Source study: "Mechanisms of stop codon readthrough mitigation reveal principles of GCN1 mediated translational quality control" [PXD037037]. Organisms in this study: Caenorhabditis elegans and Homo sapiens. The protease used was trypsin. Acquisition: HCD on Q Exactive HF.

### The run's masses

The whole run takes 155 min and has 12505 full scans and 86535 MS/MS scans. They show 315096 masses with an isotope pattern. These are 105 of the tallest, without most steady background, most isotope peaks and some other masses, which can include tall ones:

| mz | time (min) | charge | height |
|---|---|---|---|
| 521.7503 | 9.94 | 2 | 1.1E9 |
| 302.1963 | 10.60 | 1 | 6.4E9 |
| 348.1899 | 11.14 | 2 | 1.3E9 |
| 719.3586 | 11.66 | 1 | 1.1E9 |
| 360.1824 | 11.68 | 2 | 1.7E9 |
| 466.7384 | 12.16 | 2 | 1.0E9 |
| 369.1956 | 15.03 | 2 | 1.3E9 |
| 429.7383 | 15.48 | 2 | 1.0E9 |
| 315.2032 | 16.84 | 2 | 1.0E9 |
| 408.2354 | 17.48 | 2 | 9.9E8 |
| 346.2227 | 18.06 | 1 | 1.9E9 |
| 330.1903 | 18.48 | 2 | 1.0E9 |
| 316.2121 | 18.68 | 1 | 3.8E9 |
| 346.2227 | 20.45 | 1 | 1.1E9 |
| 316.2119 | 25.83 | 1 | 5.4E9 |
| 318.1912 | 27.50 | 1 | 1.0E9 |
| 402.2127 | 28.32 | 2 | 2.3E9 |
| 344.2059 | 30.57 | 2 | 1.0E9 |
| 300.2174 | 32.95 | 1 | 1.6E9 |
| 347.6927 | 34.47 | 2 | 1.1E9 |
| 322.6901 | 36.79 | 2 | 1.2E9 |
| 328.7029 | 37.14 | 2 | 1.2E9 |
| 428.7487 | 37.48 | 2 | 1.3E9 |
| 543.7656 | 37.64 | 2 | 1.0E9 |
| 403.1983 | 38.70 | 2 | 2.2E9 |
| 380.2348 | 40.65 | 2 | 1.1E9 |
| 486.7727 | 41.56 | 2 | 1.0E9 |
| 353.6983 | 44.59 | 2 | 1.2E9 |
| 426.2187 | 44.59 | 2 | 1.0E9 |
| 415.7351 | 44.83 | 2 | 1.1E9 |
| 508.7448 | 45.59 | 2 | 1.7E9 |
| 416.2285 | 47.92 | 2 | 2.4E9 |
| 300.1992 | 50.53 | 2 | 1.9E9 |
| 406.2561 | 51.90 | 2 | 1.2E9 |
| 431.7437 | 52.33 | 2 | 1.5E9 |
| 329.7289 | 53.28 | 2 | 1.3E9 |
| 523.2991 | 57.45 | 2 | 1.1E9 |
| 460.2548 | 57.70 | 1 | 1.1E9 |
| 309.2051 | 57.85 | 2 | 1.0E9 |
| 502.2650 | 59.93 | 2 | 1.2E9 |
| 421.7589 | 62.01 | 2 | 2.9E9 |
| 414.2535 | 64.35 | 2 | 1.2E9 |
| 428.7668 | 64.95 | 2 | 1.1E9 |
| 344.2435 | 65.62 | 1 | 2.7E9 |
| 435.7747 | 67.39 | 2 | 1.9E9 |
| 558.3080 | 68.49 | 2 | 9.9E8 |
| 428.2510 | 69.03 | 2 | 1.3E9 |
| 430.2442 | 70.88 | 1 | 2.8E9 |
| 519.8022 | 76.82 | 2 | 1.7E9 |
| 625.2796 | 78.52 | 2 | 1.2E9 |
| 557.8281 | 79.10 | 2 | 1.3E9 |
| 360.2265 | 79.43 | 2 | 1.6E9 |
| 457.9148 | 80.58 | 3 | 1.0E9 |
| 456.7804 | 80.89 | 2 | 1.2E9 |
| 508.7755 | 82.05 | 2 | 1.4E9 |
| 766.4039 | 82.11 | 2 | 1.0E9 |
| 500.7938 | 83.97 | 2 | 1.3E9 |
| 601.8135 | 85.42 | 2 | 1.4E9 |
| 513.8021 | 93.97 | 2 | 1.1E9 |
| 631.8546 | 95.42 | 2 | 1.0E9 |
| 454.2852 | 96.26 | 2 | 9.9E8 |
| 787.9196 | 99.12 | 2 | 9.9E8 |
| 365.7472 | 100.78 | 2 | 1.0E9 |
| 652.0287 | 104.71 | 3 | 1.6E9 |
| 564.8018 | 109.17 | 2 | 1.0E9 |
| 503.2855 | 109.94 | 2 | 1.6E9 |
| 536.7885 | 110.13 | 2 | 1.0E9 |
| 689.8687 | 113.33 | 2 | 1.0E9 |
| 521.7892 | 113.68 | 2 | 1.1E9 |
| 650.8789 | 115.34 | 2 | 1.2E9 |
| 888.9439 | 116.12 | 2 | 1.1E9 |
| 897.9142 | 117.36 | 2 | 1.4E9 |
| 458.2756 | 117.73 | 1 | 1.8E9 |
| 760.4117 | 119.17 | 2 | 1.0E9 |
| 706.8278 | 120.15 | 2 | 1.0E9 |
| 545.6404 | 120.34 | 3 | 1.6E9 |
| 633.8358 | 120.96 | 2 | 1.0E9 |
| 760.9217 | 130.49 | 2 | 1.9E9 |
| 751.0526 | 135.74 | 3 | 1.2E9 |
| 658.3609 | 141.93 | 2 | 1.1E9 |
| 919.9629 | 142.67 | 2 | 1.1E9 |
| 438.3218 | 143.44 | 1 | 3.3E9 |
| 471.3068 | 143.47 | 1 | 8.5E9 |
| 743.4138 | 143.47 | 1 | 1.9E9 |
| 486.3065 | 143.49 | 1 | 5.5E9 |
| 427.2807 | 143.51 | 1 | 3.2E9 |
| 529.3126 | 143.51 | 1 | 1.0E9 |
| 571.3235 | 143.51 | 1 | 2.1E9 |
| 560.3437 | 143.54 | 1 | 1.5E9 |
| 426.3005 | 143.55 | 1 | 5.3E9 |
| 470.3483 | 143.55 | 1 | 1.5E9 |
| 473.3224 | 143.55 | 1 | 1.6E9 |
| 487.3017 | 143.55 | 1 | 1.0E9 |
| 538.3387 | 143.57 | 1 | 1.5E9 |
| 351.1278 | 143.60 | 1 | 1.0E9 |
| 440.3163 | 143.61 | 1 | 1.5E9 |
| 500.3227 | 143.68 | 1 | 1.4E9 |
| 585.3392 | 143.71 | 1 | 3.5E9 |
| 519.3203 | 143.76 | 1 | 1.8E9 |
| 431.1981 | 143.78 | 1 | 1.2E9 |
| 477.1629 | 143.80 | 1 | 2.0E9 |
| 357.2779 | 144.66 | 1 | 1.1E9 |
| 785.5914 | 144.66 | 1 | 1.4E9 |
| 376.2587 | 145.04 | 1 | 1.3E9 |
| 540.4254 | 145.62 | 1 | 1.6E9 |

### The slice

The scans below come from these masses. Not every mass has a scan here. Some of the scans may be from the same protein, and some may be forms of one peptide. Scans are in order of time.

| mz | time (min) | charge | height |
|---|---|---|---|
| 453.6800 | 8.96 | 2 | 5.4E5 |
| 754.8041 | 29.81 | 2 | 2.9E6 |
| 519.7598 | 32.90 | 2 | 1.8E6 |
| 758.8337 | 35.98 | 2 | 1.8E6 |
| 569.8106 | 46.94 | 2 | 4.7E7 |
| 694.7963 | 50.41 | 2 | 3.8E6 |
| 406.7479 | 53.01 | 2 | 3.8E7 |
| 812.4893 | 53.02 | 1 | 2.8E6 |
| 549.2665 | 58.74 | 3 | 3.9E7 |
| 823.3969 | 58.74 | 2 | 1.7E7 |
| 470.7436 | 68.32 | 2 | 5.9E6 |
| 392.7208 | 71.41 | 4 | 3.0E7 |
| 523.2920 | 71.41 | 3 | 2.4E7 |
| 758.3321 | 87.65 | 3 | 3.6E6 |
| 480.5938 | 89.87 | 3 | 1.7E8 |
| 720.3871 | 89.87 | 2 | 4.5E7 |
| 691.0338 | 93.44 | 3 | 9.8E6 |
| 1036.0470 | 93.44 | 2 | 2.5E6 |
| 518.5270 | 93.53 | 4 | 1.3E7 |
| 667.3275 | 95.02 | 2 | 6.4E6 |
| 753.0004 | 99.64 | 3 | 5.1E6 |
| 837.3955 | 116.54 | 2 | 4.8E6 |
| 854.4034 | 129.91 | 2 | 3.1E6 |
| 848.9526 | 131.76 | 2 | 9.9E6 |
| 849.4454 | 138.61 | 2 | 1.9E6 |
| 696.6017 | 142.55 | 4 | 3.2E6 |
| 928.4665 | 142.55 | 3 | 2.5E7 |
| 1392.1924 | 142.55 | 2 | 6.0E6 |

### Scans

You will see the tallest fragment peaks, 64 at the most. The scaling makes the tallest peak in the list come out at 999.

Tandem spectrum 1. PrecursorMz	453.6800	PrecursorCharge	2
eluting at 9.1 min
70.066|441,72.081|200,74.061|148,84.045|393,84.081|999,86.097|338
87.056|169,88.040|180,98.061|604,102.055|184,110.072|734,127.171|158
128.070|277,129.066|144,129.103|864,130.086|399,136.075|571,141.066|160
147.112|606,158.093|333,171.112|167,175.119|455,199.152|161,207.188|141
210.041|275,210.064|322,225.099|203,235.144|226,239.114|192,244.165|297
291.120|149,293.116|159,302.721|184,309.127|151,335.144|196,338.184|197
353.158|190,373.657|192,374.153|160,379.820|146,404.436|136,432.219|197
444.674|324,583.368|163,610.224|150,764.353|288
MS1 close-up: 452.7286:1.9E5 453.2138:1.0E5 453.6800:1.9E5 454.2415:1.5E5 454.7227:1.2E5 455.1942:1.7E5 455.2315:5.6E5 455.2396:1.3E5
Proposed peptides: no peptide assigned

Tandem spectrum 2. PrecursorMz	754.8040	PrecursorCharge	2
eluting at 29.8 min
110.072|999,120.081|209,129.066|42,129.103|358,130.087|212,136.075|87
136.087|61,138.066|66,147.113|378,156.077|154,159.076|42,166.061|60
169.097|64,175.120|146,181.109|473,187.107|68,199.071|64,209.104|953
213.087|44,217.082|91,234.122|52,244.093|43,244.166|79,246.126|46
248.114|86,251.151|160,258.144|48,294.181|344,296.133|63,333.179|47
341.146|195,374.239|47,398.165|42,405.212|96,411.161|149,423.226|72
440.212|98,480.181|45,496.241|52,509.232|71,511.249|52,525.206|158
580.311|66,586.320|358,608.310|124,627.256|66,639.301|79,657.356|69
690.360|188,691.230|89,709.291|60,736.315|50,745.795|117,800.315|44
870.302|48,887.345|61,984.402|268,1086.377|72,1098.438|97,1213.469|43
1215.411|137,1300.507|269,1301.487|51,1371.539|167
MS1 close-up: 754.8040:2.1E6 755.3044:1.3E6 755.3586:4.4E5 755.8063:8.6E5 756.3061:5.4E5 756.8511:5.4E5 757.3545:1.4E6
Proposed peptides: none found

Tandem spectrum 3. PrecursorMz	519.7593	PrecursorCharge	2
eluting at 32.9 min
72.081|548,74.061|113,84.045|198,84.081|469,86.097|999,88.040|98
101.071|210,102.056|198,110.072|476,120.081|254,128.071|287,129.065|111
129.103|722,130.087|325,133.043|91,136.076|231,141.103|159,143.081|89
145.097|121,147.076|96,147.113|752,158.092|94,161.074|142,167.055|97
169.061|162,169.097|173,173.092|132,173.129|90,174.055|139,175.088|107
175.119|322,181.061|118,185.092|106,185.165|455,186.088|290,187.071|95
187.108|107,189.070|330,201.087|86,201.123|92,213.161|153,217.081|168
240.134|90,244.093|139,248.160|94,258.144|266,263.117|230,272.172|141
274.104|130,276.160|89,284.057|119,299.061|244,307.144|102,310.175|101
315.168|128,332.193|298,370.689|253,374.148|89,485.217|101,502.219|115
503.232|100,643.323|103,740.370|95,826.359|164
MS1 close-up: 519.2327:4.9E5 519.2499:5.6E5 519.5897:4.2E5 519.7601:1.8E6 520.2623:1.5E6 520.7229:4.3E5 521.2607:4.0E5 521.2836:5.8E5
Proposed peptides: {"VLNDESAYK": 0.35}
Fragment ions: 72.081 (immonium V), 84.045 (immonium E-H2O), 84.081 (immonium K-NH3), 86.097 (immonium L/I), 88.040 (immonium D), 102.056 (immonium E), 129.103 (y1-H2O), 130.087 (y1-NH3), 136.076 (immonium Y), 147.113 (y1), 185.165 (a2), 213.161 (b2), 310.175 (y2), 826.359 (y7)

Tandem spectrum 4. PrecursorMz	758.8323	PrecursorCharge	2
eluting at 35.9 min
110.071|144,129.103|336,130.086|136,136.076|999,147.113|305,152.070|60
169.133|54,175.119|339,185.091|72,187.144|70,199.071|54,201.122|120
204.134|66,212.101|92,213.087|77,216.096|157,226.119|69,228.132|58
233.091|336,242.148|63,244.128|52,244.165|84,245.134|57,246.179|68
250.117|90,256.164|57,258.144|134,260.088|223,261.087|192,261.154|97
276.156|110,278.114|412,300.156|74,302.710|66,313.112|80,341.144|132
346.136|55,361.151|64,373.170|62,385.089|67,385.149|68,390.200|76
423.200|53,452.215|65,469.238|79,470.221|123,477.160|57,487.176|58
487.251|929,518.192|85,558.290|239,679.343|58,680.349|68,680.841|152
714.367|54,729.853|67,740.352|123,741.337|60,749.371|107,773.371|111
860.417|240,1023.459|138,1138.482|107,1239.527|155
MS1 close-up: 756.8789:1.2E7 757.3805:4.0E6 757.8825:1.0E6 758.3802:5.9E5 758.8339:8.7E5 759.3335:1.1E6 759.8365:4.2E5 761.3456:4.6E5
Proposed peptides: {"YNTDYSNTAPNEK": 0.99}
Fragment ions: 129.103 (y1-H2O), 130.086 (y1-NH3), 136.076 (immonium Y), 147.113 (y1), 212.101 (PN internal), 216.096 (NT internal), 250.117 (a2), 258.144 (y2-H2O), 261.087 (b2-NH3), 276.156 (y2), 278.114 (b2), 341.144 (PNE internal), 361.151 (b3-H2O), 373.170 (y3-NH3), 390.200 (y3), 469.238 (y4-H2O), 470.221 (y4-NH3), 477.160 (b4-NH3), 487.251 (y4), 558.290 (y5), 773.371 (y7), 860.417 (y8), 1023.459 (y9), 1138.482 (y10), 1239.527 (y11)

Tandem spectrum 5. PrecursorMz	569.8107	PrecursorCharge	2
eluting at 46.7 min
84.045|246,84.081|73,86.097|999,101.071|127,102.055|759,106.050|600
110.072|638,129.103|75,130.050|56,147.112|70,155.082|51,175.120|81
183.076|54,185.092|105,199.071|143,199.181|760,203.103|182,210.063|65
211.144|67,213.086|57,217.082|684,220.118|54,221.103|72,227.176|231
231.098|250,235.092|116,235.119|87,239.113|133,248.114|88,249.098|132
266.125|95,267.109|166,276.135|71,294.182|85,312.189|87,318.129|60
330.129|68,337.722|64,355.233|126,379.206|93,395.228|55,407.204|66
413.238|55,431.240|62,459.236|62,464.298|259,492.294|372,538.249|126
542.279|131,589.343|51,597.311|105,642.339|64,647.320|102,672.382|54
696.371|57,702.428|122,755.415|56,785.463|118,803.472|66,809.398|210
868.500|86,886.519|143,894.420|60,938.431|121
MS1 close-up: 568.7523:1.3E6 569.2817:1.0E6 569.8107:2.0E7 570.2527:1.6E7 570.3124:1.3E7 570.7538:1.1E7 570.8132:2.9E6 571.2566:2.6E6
Proposed peptides: {"IIQHPLTTES": 0.99}
Fragment ions: 84.045 (immonium E-H2O), 86.097 (immonium L/I), 101.071 (immonium Q), 102.055 (immonium E), 106.050 (y1), 110.072 (immonium H), 185.092 (TT-H2O internal), 199.181 (a2), 203.103 (TT internal), 211.144 (PL internal), 213.086 (TE-H2O internal), 217.082 (y2-H2O), 227.176 (b2), 231.098 (TE internal), 235.092 (y2), 235.119 (HP internal), 266.125 (QH internal), 294.182 (PLT-H2O internal), 312.189 (PLT internal), 318.129 (y3-H2O), 355.233 (b3), 379.206 (IQH internal), 413.238 (PLTT internal), 464.298 (a4), 492.294 (b4), 542.279 (PLTTE internal), 589.343 (b5), 647.320 (y6), 702.428 (b6), 785.463 (b7-H2O), 803.472 (b7), 886.519 (b8-H2O), 894.420 (y8-H2O)

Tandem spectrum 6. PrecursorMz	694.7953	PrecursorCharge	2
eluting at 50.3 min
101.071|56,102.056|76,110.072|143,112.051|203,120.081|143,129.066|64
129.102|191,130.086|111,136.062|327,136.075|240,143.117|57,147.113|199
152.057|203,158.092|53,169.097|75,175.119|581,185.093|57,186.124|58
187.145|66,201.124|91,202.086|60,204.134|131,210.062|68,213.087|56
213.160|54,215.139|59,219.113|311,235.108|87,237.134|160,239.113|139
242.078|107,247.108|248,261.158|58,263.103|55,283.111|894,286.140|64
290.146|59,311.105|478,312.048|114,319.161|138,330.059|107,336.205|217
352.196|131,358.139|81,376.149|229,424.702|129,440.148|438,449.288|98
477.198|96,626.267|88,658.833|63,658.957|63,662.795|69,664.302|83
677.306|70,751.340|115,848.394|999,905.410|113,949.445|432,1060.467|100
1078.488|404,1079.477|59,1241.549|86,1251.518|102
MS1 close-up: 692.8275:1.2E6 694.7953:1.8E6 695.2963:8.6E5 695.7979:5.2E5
Proposed peptides: {"M[+15.9949]YETPSC[+57.0215]TIDR": 0.99}
Fragment ions: 102.056 (immonium E), 136.075 (immonium Y), 158.092 (y1-NH3), 175.119 (y1), 185.093 (PS internal), 187.145 (TI-CO internal), 215.139 (TI internal), 247.108 (b2-CH4SO), 283.111 (a2), 286.140 (TPS internal), 290.146 (y2), 311.105 (b2), 376.149 (b3-CH4SO), 424.702 (y7(2+)), 440.148 (b3), 477.198 (b4-CH4SO), 662.795 (precursor-CH4SO(2+)), 664.302 (y5), 751.340 (y6), 848.394 (y7), 949.445 (y8), 1060.467 (y9-H2O), 1078.488 (y9), 1241.549 (y10)

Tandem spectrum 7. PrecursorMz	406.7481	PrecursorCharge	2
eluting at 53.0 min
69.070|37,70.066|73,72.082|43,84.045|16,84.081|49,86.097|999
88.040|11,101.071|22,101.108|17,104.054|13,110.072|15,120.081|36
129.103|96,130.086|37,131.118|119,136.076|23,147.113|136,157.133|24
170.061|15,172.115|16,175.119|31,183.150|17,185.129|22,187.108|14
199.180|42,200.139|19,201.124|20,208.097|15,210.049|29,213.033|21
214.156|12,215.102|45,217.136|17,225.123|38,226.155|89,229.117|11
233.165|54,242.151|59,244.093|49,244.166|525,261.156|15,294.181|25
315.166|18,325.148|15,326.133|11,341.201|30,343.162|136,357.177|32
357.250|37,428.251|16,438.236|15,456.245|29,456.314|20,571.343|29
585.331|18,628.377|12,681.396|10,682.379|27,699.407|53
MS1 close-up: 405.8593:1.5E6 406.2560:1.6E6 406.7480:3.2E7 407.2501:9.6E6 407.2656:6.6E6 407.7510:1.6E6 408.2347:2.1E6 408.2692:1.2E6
Proposed peptides: {"IQDVIPK": 0.95}
Fragment ions: 70.066 (immonium P), 72.082 (immonium V), 84.045 (immonium Q-NH3), 84.081 (immonium K-NH3), 86.097 (immonium L/I), 88.040 (immonium D), 101.071 (immonium Q), 101.108 (immonium K), 129.103 (y1-H2O), 130.086 (y1-NH3), 147.113 (y1), 187.108 (DV-CO internal), 214.156 (a2), 215.102 (DV internal), 225.123 (b2-NH3), 226.155 (y2-H2O), 242.151 (b2), 244.093 (QD internal), 244.166 (y2), 341.201 (y6-H2O(2+)), 343.162 (QDV internal), 357.177 (b3), 357.250 (y3), 428.251 (a4), 438.236 (b4-H2O), 456.245 (b4), 456.314 (y4), 571.343 (y5), 681.396 (y6-H2O), 682.379 (y6-NH3), 699.407 (y6)

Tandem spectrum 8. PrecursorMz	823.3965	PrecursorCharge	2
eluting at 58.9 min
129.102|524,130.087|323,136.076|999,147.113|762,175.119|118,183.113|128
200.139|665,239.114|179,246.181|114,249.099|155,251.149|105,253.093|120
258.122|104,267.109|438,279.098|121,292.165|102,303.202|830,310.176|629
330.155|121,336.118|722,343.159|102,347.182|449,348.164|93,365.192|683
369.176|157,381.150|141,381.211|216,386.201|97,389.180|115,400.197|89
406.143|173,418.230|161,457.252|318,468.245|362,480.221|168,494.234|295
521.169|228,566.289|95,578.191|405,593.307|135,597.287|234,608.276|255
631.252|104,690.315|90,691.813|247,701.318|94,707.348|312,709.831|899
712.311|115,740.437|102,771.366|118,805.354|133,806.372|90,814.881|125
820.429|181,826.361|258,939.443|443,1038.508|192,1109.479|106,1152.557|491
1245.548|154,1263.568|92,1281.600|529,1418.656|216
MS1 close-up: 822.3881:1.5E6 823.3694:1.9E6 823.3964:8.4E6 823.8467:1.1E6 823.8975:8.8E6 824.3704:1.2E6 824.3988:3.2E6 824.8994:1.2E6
Proposed peptides: {"NIHENVLNDESAYK": 0.99}
Fragment ions: 129.102 (y1-H2O), 130.087 (y1-NH3), 136.076 (immonium Y), 147.113 (y1), 200.139 (a2), 239.114 (HE-CO internal), 249.099 (HE-H2O internal), 251.149 (IH internal), 267.109 (HE internal), 292.165 (y2-H2O), 310.176 (y2), 343.159 (ENV internal), 347.182 (b3-H2O), 348.164 (b3-NH3), 365.192 (b3), 381.150 (HEN internal), 381.211 (y3), 468.245 (y4), 480.221 (HENV internal), 494.234 (b4), 597.287 (y5), 608.276 (b5), 690.315 (b6-NH3), 701.318 (y12-NH3(2+)), 707.348 (b6), 709.831 (y12(2+)), 712.311 (y6), 814.881 (precursor-NH3(2+)), 820.429 (b7), 826.361 (y7), 939.443 (y8), 1038.508 (y9), 1152.557 (y10), 1281.600 (y11), 1418.656 (y12)
Probable co-eluting peptide: VYHDC[+57.0215]DDGIIPGQR (2+), giving 175.119 (y1), 400.197 (b3), 457.252 (y4), 740.437 (y7), 1245.548 (y11)

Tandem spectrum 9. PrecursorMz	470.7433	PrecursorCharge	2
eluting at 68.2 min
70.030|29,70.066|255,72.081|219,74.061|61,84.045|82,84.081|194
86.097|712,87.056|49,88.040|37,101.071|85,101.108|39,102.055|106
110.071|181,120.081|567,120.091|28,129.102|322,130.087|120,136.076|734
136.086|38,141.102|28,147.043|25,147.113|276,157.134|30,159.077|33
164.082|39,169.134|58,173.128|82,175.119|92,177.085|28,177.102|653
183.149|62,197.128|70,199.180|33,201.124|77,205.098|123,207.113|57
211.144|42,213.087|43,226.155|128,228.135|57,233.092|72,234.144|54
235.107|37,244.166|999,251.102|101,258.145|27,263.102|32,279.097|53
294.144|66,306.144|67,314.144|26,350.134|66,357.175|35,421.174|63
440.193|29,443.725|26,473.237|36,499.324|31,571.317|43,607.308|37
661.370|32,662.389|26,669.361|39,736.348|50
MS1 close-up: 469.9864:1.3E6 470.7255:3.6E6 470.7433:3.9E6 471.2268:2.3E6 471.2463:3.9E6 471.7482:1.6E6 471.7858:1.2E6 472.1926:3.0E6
Proposed peptides: {"YDYAALPK": 0.95}
Fragment ions: 70.066 (immonium P), 84.081 (immonium K-NH3), 86.097 (immonium L/I), 88.040 (immonium D), 101.108 (immonium K), 129.102 (y1-H2O), 130.087 (y1-NH3), 136.076 (immonium Y), 147.113 (y1), 183.149 (LP-CO internal), 207.113 (YA-CO internal), 211.144 (LP internal), 226.155 (y2-H2O), 235.107 (YA internal), 244.166 (y2), 251.102 (a2), 279.097 (b2), 306.144 (YAA internal), 350.134 (DYA internal), 421.174 (DYAA internal), 499.324 (y5), 662.389 (y6)

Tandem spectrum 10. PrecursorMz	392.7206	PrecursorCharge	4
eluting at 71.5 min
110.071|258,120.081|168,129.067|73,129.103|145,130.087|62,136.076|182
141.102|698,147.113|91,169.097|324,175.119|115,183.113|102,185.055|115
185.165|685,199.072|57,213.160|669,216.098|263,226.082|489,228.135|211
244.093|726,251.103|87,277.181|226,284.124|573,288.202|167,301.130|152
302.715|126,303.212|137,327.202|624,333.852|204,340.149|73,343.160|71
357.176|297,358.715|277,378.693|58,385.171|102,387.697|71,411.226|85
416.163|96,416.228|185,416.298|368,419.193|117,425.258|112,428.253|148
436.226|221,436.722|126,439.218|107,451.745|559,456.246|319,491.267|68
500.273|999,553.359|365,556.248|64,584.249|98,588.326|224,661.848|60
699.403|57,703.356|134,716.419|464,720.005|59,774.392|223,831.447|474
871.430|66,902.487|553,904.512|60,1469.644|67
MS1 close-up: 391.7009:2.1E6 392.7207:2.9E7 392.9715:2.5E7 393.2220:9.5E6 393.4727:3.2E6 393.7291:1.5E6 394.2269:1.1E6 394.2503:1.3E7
Proposed peptides: {"VLNELPADYHLRK": 0.99}
Fragment ions: 110.071 (immonium H), 129.103 (y1-H2O), 130.087 (y1-NH3), 136.076 (immonium Y), 141.102 (PA-CO internal), 147.113 (y1), 169.097 (PA internal), 185.165 (a2), 213.160 (b2), 216.098 (NE-CO internal), 226.082 (NE-H2O internal), 228.135 (LN internal), 244.093 (NE internal), 277.181 (y4(2+)), 284.124 (PAD internal), 301.130 (YH internal), 303.212 (y2), 327.202 (b3), 333.852 (y8(3+)), 357.176 (LNE internal), 358.715 (y5(2+)), 411.226 (ELPA internal), 416.228 (y6(2+)), 416.298 (y3), 428.253 (a4), 439.218 (b4-NH3), 451.745 (y7(2+)), 456.246 (b4), 491.267 (y8-H2O(2+)), 500.273 (y8(2+)), 553.359 (y4), 584.249 (PADYH internal), 699.403 (y5-NH3), 716.419 (y5), 831.447 (y6), 902.487 (y7)

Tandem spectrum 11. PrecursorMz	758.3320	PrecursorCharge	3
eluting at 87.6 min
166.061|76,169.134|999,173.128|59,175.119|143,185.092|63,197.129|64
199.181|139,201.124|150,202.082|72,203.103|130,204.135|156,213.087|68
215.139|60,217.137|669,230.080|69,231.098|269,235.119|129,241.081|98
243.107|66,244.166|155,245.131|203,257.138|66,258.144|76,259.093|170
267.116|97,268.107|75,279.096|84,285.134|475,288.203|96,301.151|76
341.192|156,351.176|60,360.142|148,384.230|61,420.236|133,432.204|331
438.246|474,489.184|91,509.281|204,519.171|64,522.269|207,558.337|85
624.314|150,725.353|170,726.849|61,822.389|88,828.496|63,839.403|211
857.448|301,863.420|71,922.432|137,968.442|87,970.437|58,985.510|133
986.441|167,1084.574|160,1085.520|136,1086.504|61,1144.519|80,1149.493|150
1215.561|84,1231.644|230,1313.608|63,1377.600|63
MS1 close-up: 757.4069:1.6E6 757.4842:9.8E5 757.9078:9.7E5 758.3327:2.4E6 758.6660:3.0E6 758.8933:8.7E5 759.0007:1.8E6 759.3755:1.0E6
Proposed peptides: {"LMTEEEYDLYM[+15.9949]NTDAPHGK": 0.99}
Fragment ions: 204.135 (y2), 217.137 (a2), 245.131 (b2), 341.192 (y3), 360.142 (TEE internal), 420.236 (y4-H2O), 438.246 (y4), 489.184 (TEEE internal), 509.281 (y5), 624.314 (y6), 725.353 (y7), 822.389 (y8-NH3), 839.403 (y8), 922.432 (y9-CH4SO), 968.442 (y9-H2O), 986.441 (y9), 1149.493 (y10), 1313.608 (y12-CH4SO), 1377.600 (y12)

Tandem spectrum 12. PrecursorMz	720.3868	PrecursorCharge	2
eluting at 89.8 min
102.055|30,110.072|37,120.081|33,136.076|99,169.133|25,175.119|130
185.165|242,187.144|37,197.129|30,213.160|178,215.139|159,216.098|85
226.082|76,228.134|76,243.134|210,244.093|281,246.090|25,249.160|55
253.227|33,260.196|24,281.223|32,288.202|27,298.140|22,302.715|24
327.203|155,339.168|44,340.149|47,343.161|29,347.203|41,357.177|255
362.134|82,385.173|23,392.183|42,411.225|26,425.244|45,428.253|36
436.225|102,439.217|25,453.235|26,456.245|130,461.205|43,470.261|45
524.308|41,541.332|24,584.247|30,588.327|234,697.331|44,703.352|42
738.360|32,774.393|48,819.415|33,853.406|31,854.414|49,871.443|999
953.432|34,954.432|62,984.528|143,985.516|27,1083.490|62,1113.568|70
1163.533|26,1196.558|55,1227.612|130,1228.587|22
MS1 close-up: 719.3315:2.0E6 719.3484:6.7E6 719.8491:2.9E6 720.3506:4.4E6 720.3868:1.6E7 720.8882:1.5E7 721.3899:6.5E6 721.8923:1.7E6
Against scan 10, this peptide measures about 128.09 Da lighter. Recurring here: scan 10's b2, b3 and b4. Shifted by that mass: that scan's y2 to 175.119 (y1 here), y3 to 288.202 (y2 here), y5 to 588.327 (y4 here), y6 to 703.352 (y5 here), y7 to 774.393 (y6 here).
Proposed peptides: {"VLNELPADYHLR": 0.99}
Fragment ions: 102.055 (immonium E), 110.072 (immonium H), 136.076 (immonium Y), 175.119 (y1), 185.165 (a2), 213.160 (b2), 215.139 (EL-CO internal), 216.098 (NE-CO internal), 226.082 (NE-H2O internal), 228.134 (LN internal), 243.134 (EL internal), 244.093 (NE internal), 288.202 (y2), 327.203 (b3), 339.168 (LNE-H2O internal), 357.177 (LNE internal), 411.225 (ELPA internal), 428.253 (a4), 436.225 (y7(2+)), 439.217 (b4-NH3), 456.245 (b4), 470.261 (LNEL internal), 584.247 (PADYH internal), 588.327 (y4), 697.331 (PADYHL internal), 703.352 (y5), 774.393 (y6), 854.414 (y7-NH3), 871.443 (y7), 984.528 (y8), 1113.568 (y9), 1227.612 (y10)

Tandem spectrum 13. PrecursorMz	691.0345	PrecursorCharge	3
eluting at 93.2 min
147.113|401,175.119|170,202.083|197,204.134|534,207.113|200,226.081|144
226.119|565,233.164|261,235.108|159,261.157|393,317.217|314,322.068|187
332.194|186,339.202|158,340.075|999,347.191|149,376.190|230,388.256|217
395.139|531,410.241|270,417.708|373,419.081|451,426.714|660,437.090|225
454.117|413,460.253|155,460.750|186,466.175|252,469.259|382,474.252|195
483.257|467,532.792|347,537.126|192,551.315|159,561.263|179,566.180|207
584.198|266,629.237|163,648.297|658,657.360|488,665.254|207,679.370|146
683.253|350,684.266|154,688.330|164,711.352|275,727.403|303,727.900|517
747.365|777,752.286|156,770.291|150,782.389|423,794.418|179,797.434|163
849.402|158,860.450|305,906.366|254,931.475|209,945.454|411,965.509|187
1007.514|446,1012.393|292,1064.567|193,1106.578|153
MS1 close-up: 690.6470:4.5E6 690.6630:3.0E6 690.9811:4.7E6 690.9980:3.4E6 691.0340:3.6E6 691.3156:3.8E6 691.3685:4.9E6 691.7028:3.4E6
Proposed peptides: {"KIEEHNTLVFIVSNDANK": 0.99}
Fragment ions: 147.113 (y1), 261.157 (y2), 332.194 (y3), 376.190 (b6(2+)), 417.708 (b7-H2O(2+)), 426.714 (b7(2+)), 474.252 (b8-H2O(2+)), 483.257 (b8(2+)), 532.792 (b9(2+)), 561.263 (y5), 648.297 (y6), 747.365 (y7), 860.450 (y8), 965.509 (b8), 1007.514 (y9), 1064.567 (b9), 1106.578 (y10)

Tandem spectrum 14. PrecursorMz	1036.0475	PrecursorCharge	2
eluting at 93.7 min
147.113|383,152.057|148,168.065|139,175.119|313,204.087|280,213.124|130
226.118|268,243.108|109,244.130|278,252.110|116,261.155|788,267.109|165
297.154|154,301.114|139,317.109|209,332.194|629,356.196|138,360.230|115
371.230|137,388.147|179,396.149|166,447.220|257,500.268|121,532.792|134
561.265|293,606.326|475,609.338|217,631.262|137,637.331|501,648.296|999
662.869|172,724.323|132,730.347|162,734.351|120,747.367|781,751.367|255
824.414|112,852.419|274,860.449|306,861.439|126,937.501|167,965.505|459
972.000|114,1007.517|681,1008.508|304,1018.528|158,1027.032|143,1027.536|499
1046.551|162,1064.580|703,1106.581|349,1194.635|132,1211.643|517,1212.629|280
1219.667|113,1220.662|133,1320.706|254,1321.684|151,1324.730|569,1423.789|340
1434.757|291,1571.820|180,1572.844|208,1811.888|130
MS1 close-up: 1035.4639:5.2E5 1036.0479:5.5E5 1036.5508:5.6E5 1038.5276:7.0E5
Same neutral mass as scan 13, in a different charge state. Shared peaks include scan 13's y2, y3, y5, y6, y7, y8, y9 and y10.
Proposed peptides: {"KIEEHNTLVFIVSNDANK": 0.99}
Fragment ions: 147.113 (y1), 244.130 (y2-NH3), 252.110 (HN internal), 261.155 (y2), 267.109 (EH internal), 301.114 (NDA internal), 317.109 (SND internal), 332.194 (y3), 360.230 (LVF internal), 371.230 (b3), 388.147 (SNDA internal), 396.149 (EEH internal), 447.220 (y4), 500.268 (b4), 532.792 (b9(2+)), 561.265 (y5), 606.326 (b10(2+)), 609.338 (a5), 631.262 (y6-NH3), 637.331 (b5), 648.296 (y6), 662.869 (b11(2+)), 730.347 (y7-NH3), 734.351 (b6-NH3), 747.367 (y7), 751.367 (b6), 852.419 (b7), 860.449 (y8), 861.439 (b15-H2O(2+)), 965.505 (b8), 972.000 (y17(2+)), 1007.517 (y9), 1027.032 (precursor-H2O(2+)), 1027.536 (precursor-NH3(2+)), 1046.551 (b9-H2O), 1064.580 (b9), 1106.581 (y10), 1211.643 (b10), 1219.667 (y11), 1220.662 (y11 M+1), 1320.706 (y12), 1324.730 (b11), 1423.789 (b12), 1434.757 (y13), 1571.820 (y14), 1811.888 (y16-H2O)

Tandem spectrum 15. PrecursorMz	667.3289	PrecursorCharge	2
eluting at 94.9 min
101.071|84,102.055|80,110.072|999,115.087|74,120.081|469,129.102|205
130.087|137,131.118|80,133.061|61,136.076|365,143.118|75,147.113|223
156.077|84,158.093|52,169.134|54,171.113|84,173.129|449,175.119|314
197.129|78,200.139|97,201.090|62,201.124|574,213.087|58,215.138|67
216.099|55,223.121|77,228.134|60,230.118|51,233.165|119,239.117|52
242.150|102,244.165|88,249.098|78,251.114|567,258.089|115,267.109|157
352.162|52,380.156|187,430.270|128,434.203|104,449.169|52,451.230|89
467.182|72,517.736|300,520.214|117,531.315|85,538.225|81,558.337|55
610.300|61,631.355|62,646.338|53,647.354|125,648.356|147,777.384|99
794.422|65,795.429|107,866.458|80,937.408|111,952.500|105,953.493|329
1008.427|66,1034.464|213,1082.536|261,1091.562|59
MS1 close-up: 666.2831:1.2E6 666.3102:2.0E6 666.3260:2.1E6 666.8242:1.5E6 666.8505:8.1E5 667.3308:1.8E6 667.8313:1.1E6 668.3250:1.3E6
Proposed peptides: {"SIVPC[+57.0215]MDTPSVK": 0.99}
Fragment ions: 129.102 (y1-H2O), 130.087 (y1-NH3), 147.113 (y1), 173.129 (a2), 201.124 (b2), 430.270 (y4), 517.736 (y9(2+)), 531.315 (y5), 646.338 (y6), 777.384 (y7), 937.408 (y8), 1034.464 (y9)

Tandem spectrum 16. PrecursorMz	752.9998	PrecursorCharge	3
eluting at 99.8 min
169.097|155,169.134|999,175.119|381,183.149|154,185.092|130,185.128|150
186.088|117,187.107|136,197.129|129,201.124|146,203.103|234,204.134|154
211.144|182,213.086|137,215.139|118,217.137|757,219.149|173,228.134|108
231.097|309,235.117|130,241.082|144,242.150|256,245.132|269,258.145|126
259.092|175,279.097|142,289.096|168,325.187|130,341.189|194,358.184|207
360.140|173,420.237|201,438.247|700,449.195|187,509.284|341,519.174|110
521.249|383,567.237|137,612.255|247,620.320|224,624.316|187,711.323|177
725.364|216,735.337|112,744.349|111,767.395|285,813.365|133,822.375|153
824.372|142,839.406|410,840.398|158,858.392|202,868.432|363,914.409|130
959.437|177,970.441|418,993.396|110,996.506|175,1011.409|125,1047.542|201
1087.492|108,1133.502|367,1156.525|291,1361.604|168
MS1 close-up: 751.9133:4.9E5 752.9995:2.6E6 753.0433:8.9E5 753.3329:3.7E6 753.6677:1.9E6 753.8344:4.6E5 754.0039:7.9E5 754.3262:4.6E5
Compared with scan 11, the neutral mass is about 16.00 Da lighter. Shared peaks include scan 11's b2, y2, y3, y4, y5, y6, y7 and y8. Moved by the same mass: that scan's y9 to 970.441, y10 to 1133.502, y12 to 1361.604.
Proposed peptides: {"LMTEEEYDLYMNTDAPHGK": 0.99}
Fragment ions: 187.107 (y2-NH3), 204.134 (y2), 217.137 (a2), 245.132 (b2), 341.189 (y3), 360.140 (TEE internal), 420.237 (y4-H2O), 438.247 (y4), 509.284 (y5), 624.316 (y6), 725.364 (y7), 822.375 (y8-NH3), 839.406 (y8), 970.441 (y9), 993.396 (b8-H2O), 1011.409 (b8), 1133.502 (y10), 1361.604 (y12)

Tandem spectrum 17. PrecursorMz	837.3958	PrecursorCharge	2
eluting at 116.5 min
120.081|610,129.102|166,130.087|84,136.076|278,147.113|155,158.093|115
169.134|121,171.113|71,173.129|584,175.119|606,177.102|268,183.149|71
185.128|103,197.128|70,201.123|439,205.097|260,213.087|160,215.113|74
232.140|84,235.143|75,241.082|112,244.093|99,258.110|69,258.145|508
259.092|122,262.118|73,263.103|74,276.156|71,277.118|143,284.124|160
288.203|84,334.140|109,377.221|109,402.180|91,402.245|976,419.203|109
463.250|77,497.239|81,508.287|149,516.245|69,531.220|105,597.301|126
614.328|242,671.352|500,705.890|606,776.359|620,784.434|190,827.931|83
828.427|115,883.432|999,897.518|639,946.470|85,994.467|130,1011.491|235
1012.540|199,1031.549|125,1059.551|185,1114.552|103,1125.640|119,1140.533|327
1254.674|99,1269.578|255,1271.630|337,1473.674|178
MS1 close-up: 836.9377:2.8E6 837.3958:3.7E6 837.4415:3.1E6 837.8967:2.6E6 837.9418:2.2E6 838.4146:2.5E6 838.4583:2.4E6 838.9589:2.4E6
Proposed peptides: {"SLGFEEQPDYGYLR": 0.99}
Fragment ions: 120.081 (immonium F), 136.076 (immonium Y), 158.093 (y1-NH3), 171.113 (LG internal), 173.129 (a2), 175.119 (y1), 177.102 (GF-CO internal), 201.123 (b2), 205.097 (GF internal), 213.087 (PD internal), 241.082 (EE-H2O internal), 258.110 (EQ internal), 258.145 (b3), 259.092 (EE internal), 277.118 (FE internal), 288.203 (y2), 334.140 (GFE internal), 497.239 (y8-H2O(2+)), 508.287 (y4), 516.245 (b5-H2O), 671.352 (y5), 883.432 (y7), 994.467 (y8-NH3), 1011.491 (y8), 1140.533 (y9), 1269.578 (y10), 1473.674 (y12)

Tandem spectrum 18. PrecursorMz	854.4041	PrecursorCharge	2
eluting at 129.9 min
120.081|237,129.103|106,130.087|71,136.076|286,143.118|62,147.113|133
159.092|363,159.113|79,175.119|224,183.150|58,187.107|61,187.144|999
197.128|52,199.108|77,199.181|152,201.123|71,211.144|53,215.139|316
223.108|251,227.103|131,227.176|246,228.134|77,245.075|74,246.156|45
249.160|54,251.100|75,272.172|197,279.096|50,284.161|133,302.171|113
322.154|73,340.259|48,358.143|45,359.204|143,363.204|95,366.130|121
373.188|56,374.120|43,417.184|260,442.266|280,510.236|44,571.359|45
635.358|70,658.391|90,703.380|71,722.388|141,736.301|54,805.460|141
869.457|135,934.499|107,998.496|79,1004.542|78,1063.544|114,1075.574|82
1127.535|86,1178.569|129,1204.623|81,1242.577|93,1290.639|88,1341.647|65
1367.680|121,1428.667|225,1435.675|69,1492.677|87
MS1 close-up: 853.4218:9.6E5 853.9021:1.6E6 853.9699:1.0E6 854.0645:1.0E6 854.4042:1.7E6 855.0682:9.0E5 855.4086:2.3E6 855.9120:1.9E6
Proposed peptides: {"TISYDEEFSSLM[+15.9949]LR via the M+1 peak": 0.99}
Fragment ions: 120.081 (immonium F), 136.076 (immonium Y), 175.119 (y1), 187.144 (a2), 197.128 (b2-H2O), 215.139 (b2), 284.161 (b3-H2O), 302.171 (b3), 366.130 (SYD internal), 374.120 (DEE internal), 571.359 (y5-CH4SO), 635.358 (y5), 658.391 (y6-CH4SO), 722.388 (y6), 805.460 (y7-CH4SO), 869.457 (y7), 934.499 (y8-CH4SO), 998.496 (y8), 1063.544 (y9-CH4SO), 1127.535 (y9), 1178.569 (y10-CH4SO), 1242.577 (y10), 1428.667 (y12-CH4SO), 1492.677 (y12)

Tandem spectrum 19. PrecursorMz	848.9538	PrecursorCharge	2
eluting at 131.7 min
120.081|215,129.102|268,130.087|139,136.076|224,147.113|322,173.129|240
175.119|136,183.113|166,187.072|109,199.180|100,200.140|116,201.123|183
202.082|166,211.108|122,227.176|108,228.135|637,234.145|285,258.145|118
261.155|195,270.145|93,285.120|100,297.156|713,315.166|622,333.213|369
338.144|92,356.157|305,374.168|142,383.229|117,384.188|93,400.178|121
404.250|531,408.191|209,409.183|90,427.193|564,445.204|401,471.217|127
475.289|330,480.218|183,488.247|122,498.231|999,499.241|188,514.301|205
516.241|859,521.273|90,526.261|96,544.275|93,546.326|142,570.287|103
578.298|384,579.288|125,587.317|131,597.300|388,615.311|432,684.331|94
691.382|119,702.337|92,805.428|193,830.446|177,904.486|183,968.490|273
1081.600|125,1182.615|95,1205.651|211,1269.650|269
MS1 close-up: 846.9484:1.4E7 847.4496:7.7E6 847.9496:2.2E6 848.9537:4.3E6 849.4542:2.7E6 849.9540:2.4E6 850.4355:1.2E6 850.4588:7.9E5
Proposed peptides: {"LNSISTLYNIGLM[+15.9949]NK": 0.99}
Fragment ions: 129.102 (y1-H2O), 130.087 (y1-NH3), 136.076 (immonium Y), 147.113 (y1), 200.140 (a2), 211.108 (b2-NH3), 228.135 (b2), 261.155 (y2), 297.156 (b3-H2O), 315.166 (b3), 408.191 (y3), 514.301 (y5-CH4SO), 521.273 (y4), 578.298 (y5), 691.382 (y6), 805.428 (y7), 904.486 (y8-CH4SO), 968.490 (y8), 1182.615 (y10), 1205.651 (y11-CH4SO), 1269.650 (y11)

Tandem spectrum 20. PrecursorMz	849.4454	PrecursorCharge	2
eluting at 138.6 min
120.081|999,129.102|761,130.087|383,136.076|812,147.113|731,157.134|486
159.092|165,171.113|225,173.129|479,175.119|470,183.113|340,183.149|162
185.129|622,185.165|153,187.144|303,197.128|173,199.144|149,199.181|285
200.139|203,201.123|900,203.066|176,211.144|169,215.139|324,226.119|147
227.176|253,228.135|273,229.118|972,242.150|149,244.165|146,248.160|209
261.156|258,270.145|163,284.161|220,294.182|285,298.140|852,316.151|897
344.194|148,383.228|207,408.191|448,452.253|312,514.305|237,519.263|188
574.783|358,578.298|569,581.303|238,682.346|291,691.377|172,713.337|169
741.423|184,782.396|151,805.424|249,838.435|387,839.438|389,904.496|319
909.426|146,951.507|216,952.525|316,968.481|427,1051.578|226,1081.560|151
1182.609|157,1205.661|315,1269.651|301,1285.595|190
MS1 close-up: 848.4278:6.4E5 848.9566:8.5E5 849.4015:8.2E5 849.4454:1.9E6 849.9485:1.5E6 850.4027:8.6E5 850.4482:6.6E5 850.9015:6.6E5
Relative to scan 19, the neutral mass is about 0.98 Da heavier. Recurring here: that scan's y2, y3, y5, y6, y7, y8, y10 and y11. Shifted by that mass: that scan's b2 to 229.118, b3 to 316.151.
Proposed peptides: {"LN[+0.9840]SISTLYNIGLM[+15.9949]NK": 0.98}
Fragment ions: 129.102 (y1-H2O), 130.087 (y1-NH3), 136.076 (immonium Y), 147.113 (y1), 201.123 (a2), 229.118 (b2), 261.156 (y2), 298.140 (b3-H2O), 316.151 (b3), 344.194 (y3-CH4SO), 408.191 (y3), 578.298 (y5), 691.377 (y6), 741.423 (y7-CH4SO), 805.424 (y7), 968.481 (y8), 1081.560 (y9), 1182.609 (y10), 1269.651 (y11)

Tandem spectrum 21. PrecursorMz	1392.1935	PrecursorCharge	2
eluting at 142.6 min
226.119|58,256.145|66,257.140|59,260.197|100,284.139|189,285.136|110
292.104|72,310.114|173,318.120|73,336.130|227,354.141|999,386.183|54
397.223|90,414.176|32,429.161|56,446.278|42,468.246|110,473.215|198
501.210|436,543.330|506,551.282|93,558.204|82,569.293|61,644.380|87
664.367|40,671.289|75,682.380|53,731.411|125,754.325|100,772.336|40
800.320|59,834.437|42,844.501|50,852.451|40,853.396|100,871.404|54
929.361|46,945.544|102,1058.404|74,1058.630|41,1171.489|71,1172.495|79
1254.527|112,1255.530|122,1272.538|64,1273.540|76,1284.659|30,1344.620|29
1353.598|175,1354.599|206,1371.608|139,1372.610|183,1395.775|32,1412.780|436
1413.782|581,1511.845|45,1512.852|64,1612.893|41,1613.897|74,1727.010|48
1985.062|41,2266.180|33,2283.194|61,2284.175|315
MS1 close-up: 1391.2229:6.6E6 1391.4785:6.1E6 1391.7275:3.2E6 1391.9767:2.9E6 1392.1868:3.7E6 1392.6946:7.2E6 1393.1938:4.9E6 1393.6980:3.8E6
Proposed peptides: {"DTHFPSDEELTVPQEITLSTPWLK": 0.99}
Fragment ions: 226.119 (PQ internal), 256.145 (PW-CO internal), 257.140 (HF-CO internal), 260.197 (y2), 284.139 (PW internal), 285.136 (HF internal), 336.130 (b3-H2O), 354.141 (b3), 386.183 (THF internal), 397.223 (PWL internal), 429.161 (PSDE internal), 446.278 (y3), 468.246 (PQEI internal), 473.215 (a4), 501.210 (b4), 543.330 (y4), 558.204 (PSDEE internal), 569.293 (PQEIT internal), 644.380 (y5), 671.289 (PSDEEL internal), 682.380 (PQEITL internal), 731.411 (y6), 800.320 (b7), 844.501 (y7), 929.361 (b8), 945.544 (y8), 1058.404 (b9), 1058.630 (y9), 1171.489 (b10), 1172.495 (b10 M+1), 1254.527 (b11-H2O), 1255.530 (b11-H2O M+1), 1272.538 (b11), 1273.540 (b11 M+1), 1353.598 (b12-H2O), 1354.599 (b12-H2O M+1), 1371.608 (b12), 1372.610 (b12 M+1), 1412.780 (y12), 1413.782 (y12 M+1), 1511.845 (y13), 1512.852 (y13 M+1), 1612.893 (y14), 1613.897 (y14 M+1), 2283.194 (y20)

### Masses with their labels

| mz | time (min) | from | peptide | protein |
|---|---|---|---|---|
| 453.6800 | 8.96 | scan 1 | unknown | - |
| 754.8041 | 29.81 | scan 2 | unknown | - |
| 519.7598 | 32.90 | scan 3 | VLNDESAYK (only a guess) | DUF19 domain-containing protein (O17891), if the peptide is right |
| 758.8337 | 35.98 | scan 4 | YNTDYSNTAPNEK | sluh-7 |
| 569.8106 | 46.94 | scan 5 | IIQHPLTTES | rpl-23A.1 |
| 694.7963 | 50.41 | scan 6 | M[+15.9949]YETPSC[+57.0215]TIDR | DUF19 domain-containing protein (O17891) |
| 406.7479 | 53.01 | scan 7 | IQDVIPK | best-14 (or a close relative) |
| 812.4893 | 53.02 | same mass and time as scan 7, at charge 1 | IQDVIPK | best-14 (or a close relative) |
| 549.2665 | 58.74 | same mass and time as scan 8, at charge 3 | NIHENVLNDESAYK | DUF19 domain-containing protein (O17891) |
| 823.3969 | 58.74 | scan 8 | NIHENVLNDESAYK | DUF19 domain-containing protein (O17891) |
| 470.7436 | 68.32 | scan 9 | YDYAALPK | gly-9 |
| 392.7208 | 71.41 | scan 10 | VLNELPADYHLRK | ndua-8 |
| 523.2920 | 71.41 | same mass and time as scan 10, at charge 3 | VLNELPADYHLRK | ndua-8 |
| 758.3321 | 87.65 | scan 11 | LMTEEEYDLYM[+15.9949]NTDAPHGK | best-14 |
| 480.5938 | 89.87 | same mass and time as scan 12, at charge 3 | VLNELPADYHLR | ndua-8 |
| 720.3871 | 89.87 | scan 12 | VLNELPADYHLR | ndua-8 |
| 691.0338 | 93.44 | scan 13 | KIEEHNTLVFIVSNDANK | rpl-23A.1 |
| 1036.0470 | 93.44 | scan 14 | KIEEHNTLVFIVSNDANK | rpl-23A.1 |
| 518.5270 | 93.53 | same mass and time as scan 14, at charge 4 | KIEEHNTLVFIVSNDANK | rpl-23A.1 |
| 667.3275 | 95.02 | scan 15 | SIVPC[+57.0215]MDTPSVK | ltah-1.1 |
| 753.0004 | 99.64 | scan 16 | LMTEEEYDLYMNTDAPHGK | best-14 |
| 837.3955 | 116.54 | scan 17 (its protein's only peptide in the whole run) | SLGFEEQPDYGYLR | kin-20 (rests on one peptide) |
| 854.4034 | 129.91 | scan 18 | TISYDEEFSSLM[+15.9949]LR via the M+1 peak | best-14 |
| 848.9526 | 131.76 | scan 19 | LNSISTLYNIGLM[+15.9949]NK | DUF19 domain-containing protein (O17891) |
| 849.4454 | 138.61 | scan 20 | LN[+0.9840]SISTLYNIGLM[+15.9949]NK | DUF19 domain-containing protein (O17891) |
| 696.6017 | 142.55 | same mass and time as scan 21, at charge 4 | DTHFPSDEELTVPQEITLSTPWLK | ndua-8 |
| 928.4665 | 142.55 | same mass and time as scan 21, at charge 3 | DTHFPSDEELTVPQEITLSTPWLK | ndua-8 |
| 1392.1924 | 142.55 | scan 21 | DTHFPSDEELTVPQEITLSTPWLK | ndua-8 |

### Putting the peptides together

- Scans 5, 13 and 14: 2 peptides of Large ribosomal subunit protein uL23A (rpl-23A.1, P48162). These scans cover residues 67-76 and 80-97 of its 147 residues.
- Scans 6, 8, 19 and 20: 3 peptides of DUF19 domain-containing protein (CELE_F55B11.2, O17891). These scans cover residues 60-74, 144-157 and 171-181 of its 220 residues. Scan 3 may belong here too.
- Scans 7, 11, 16 and 18: 3 peptides of Bestrophin homolog 14 (best-14, Q19978). These scans cover residues 2-15, 152-170 and 337-343 of its 405 residues. 1 of the peptides could also come from a close relative.
- Scans 10, 12 and 21: 3 peptides of NADH dehydrogenase [ubiquinone] 1 alpha subcomplex subunit 8 (ndua-8, Q9BL03). These scans cover residues 6-29 and 156-168 of its 183 residues.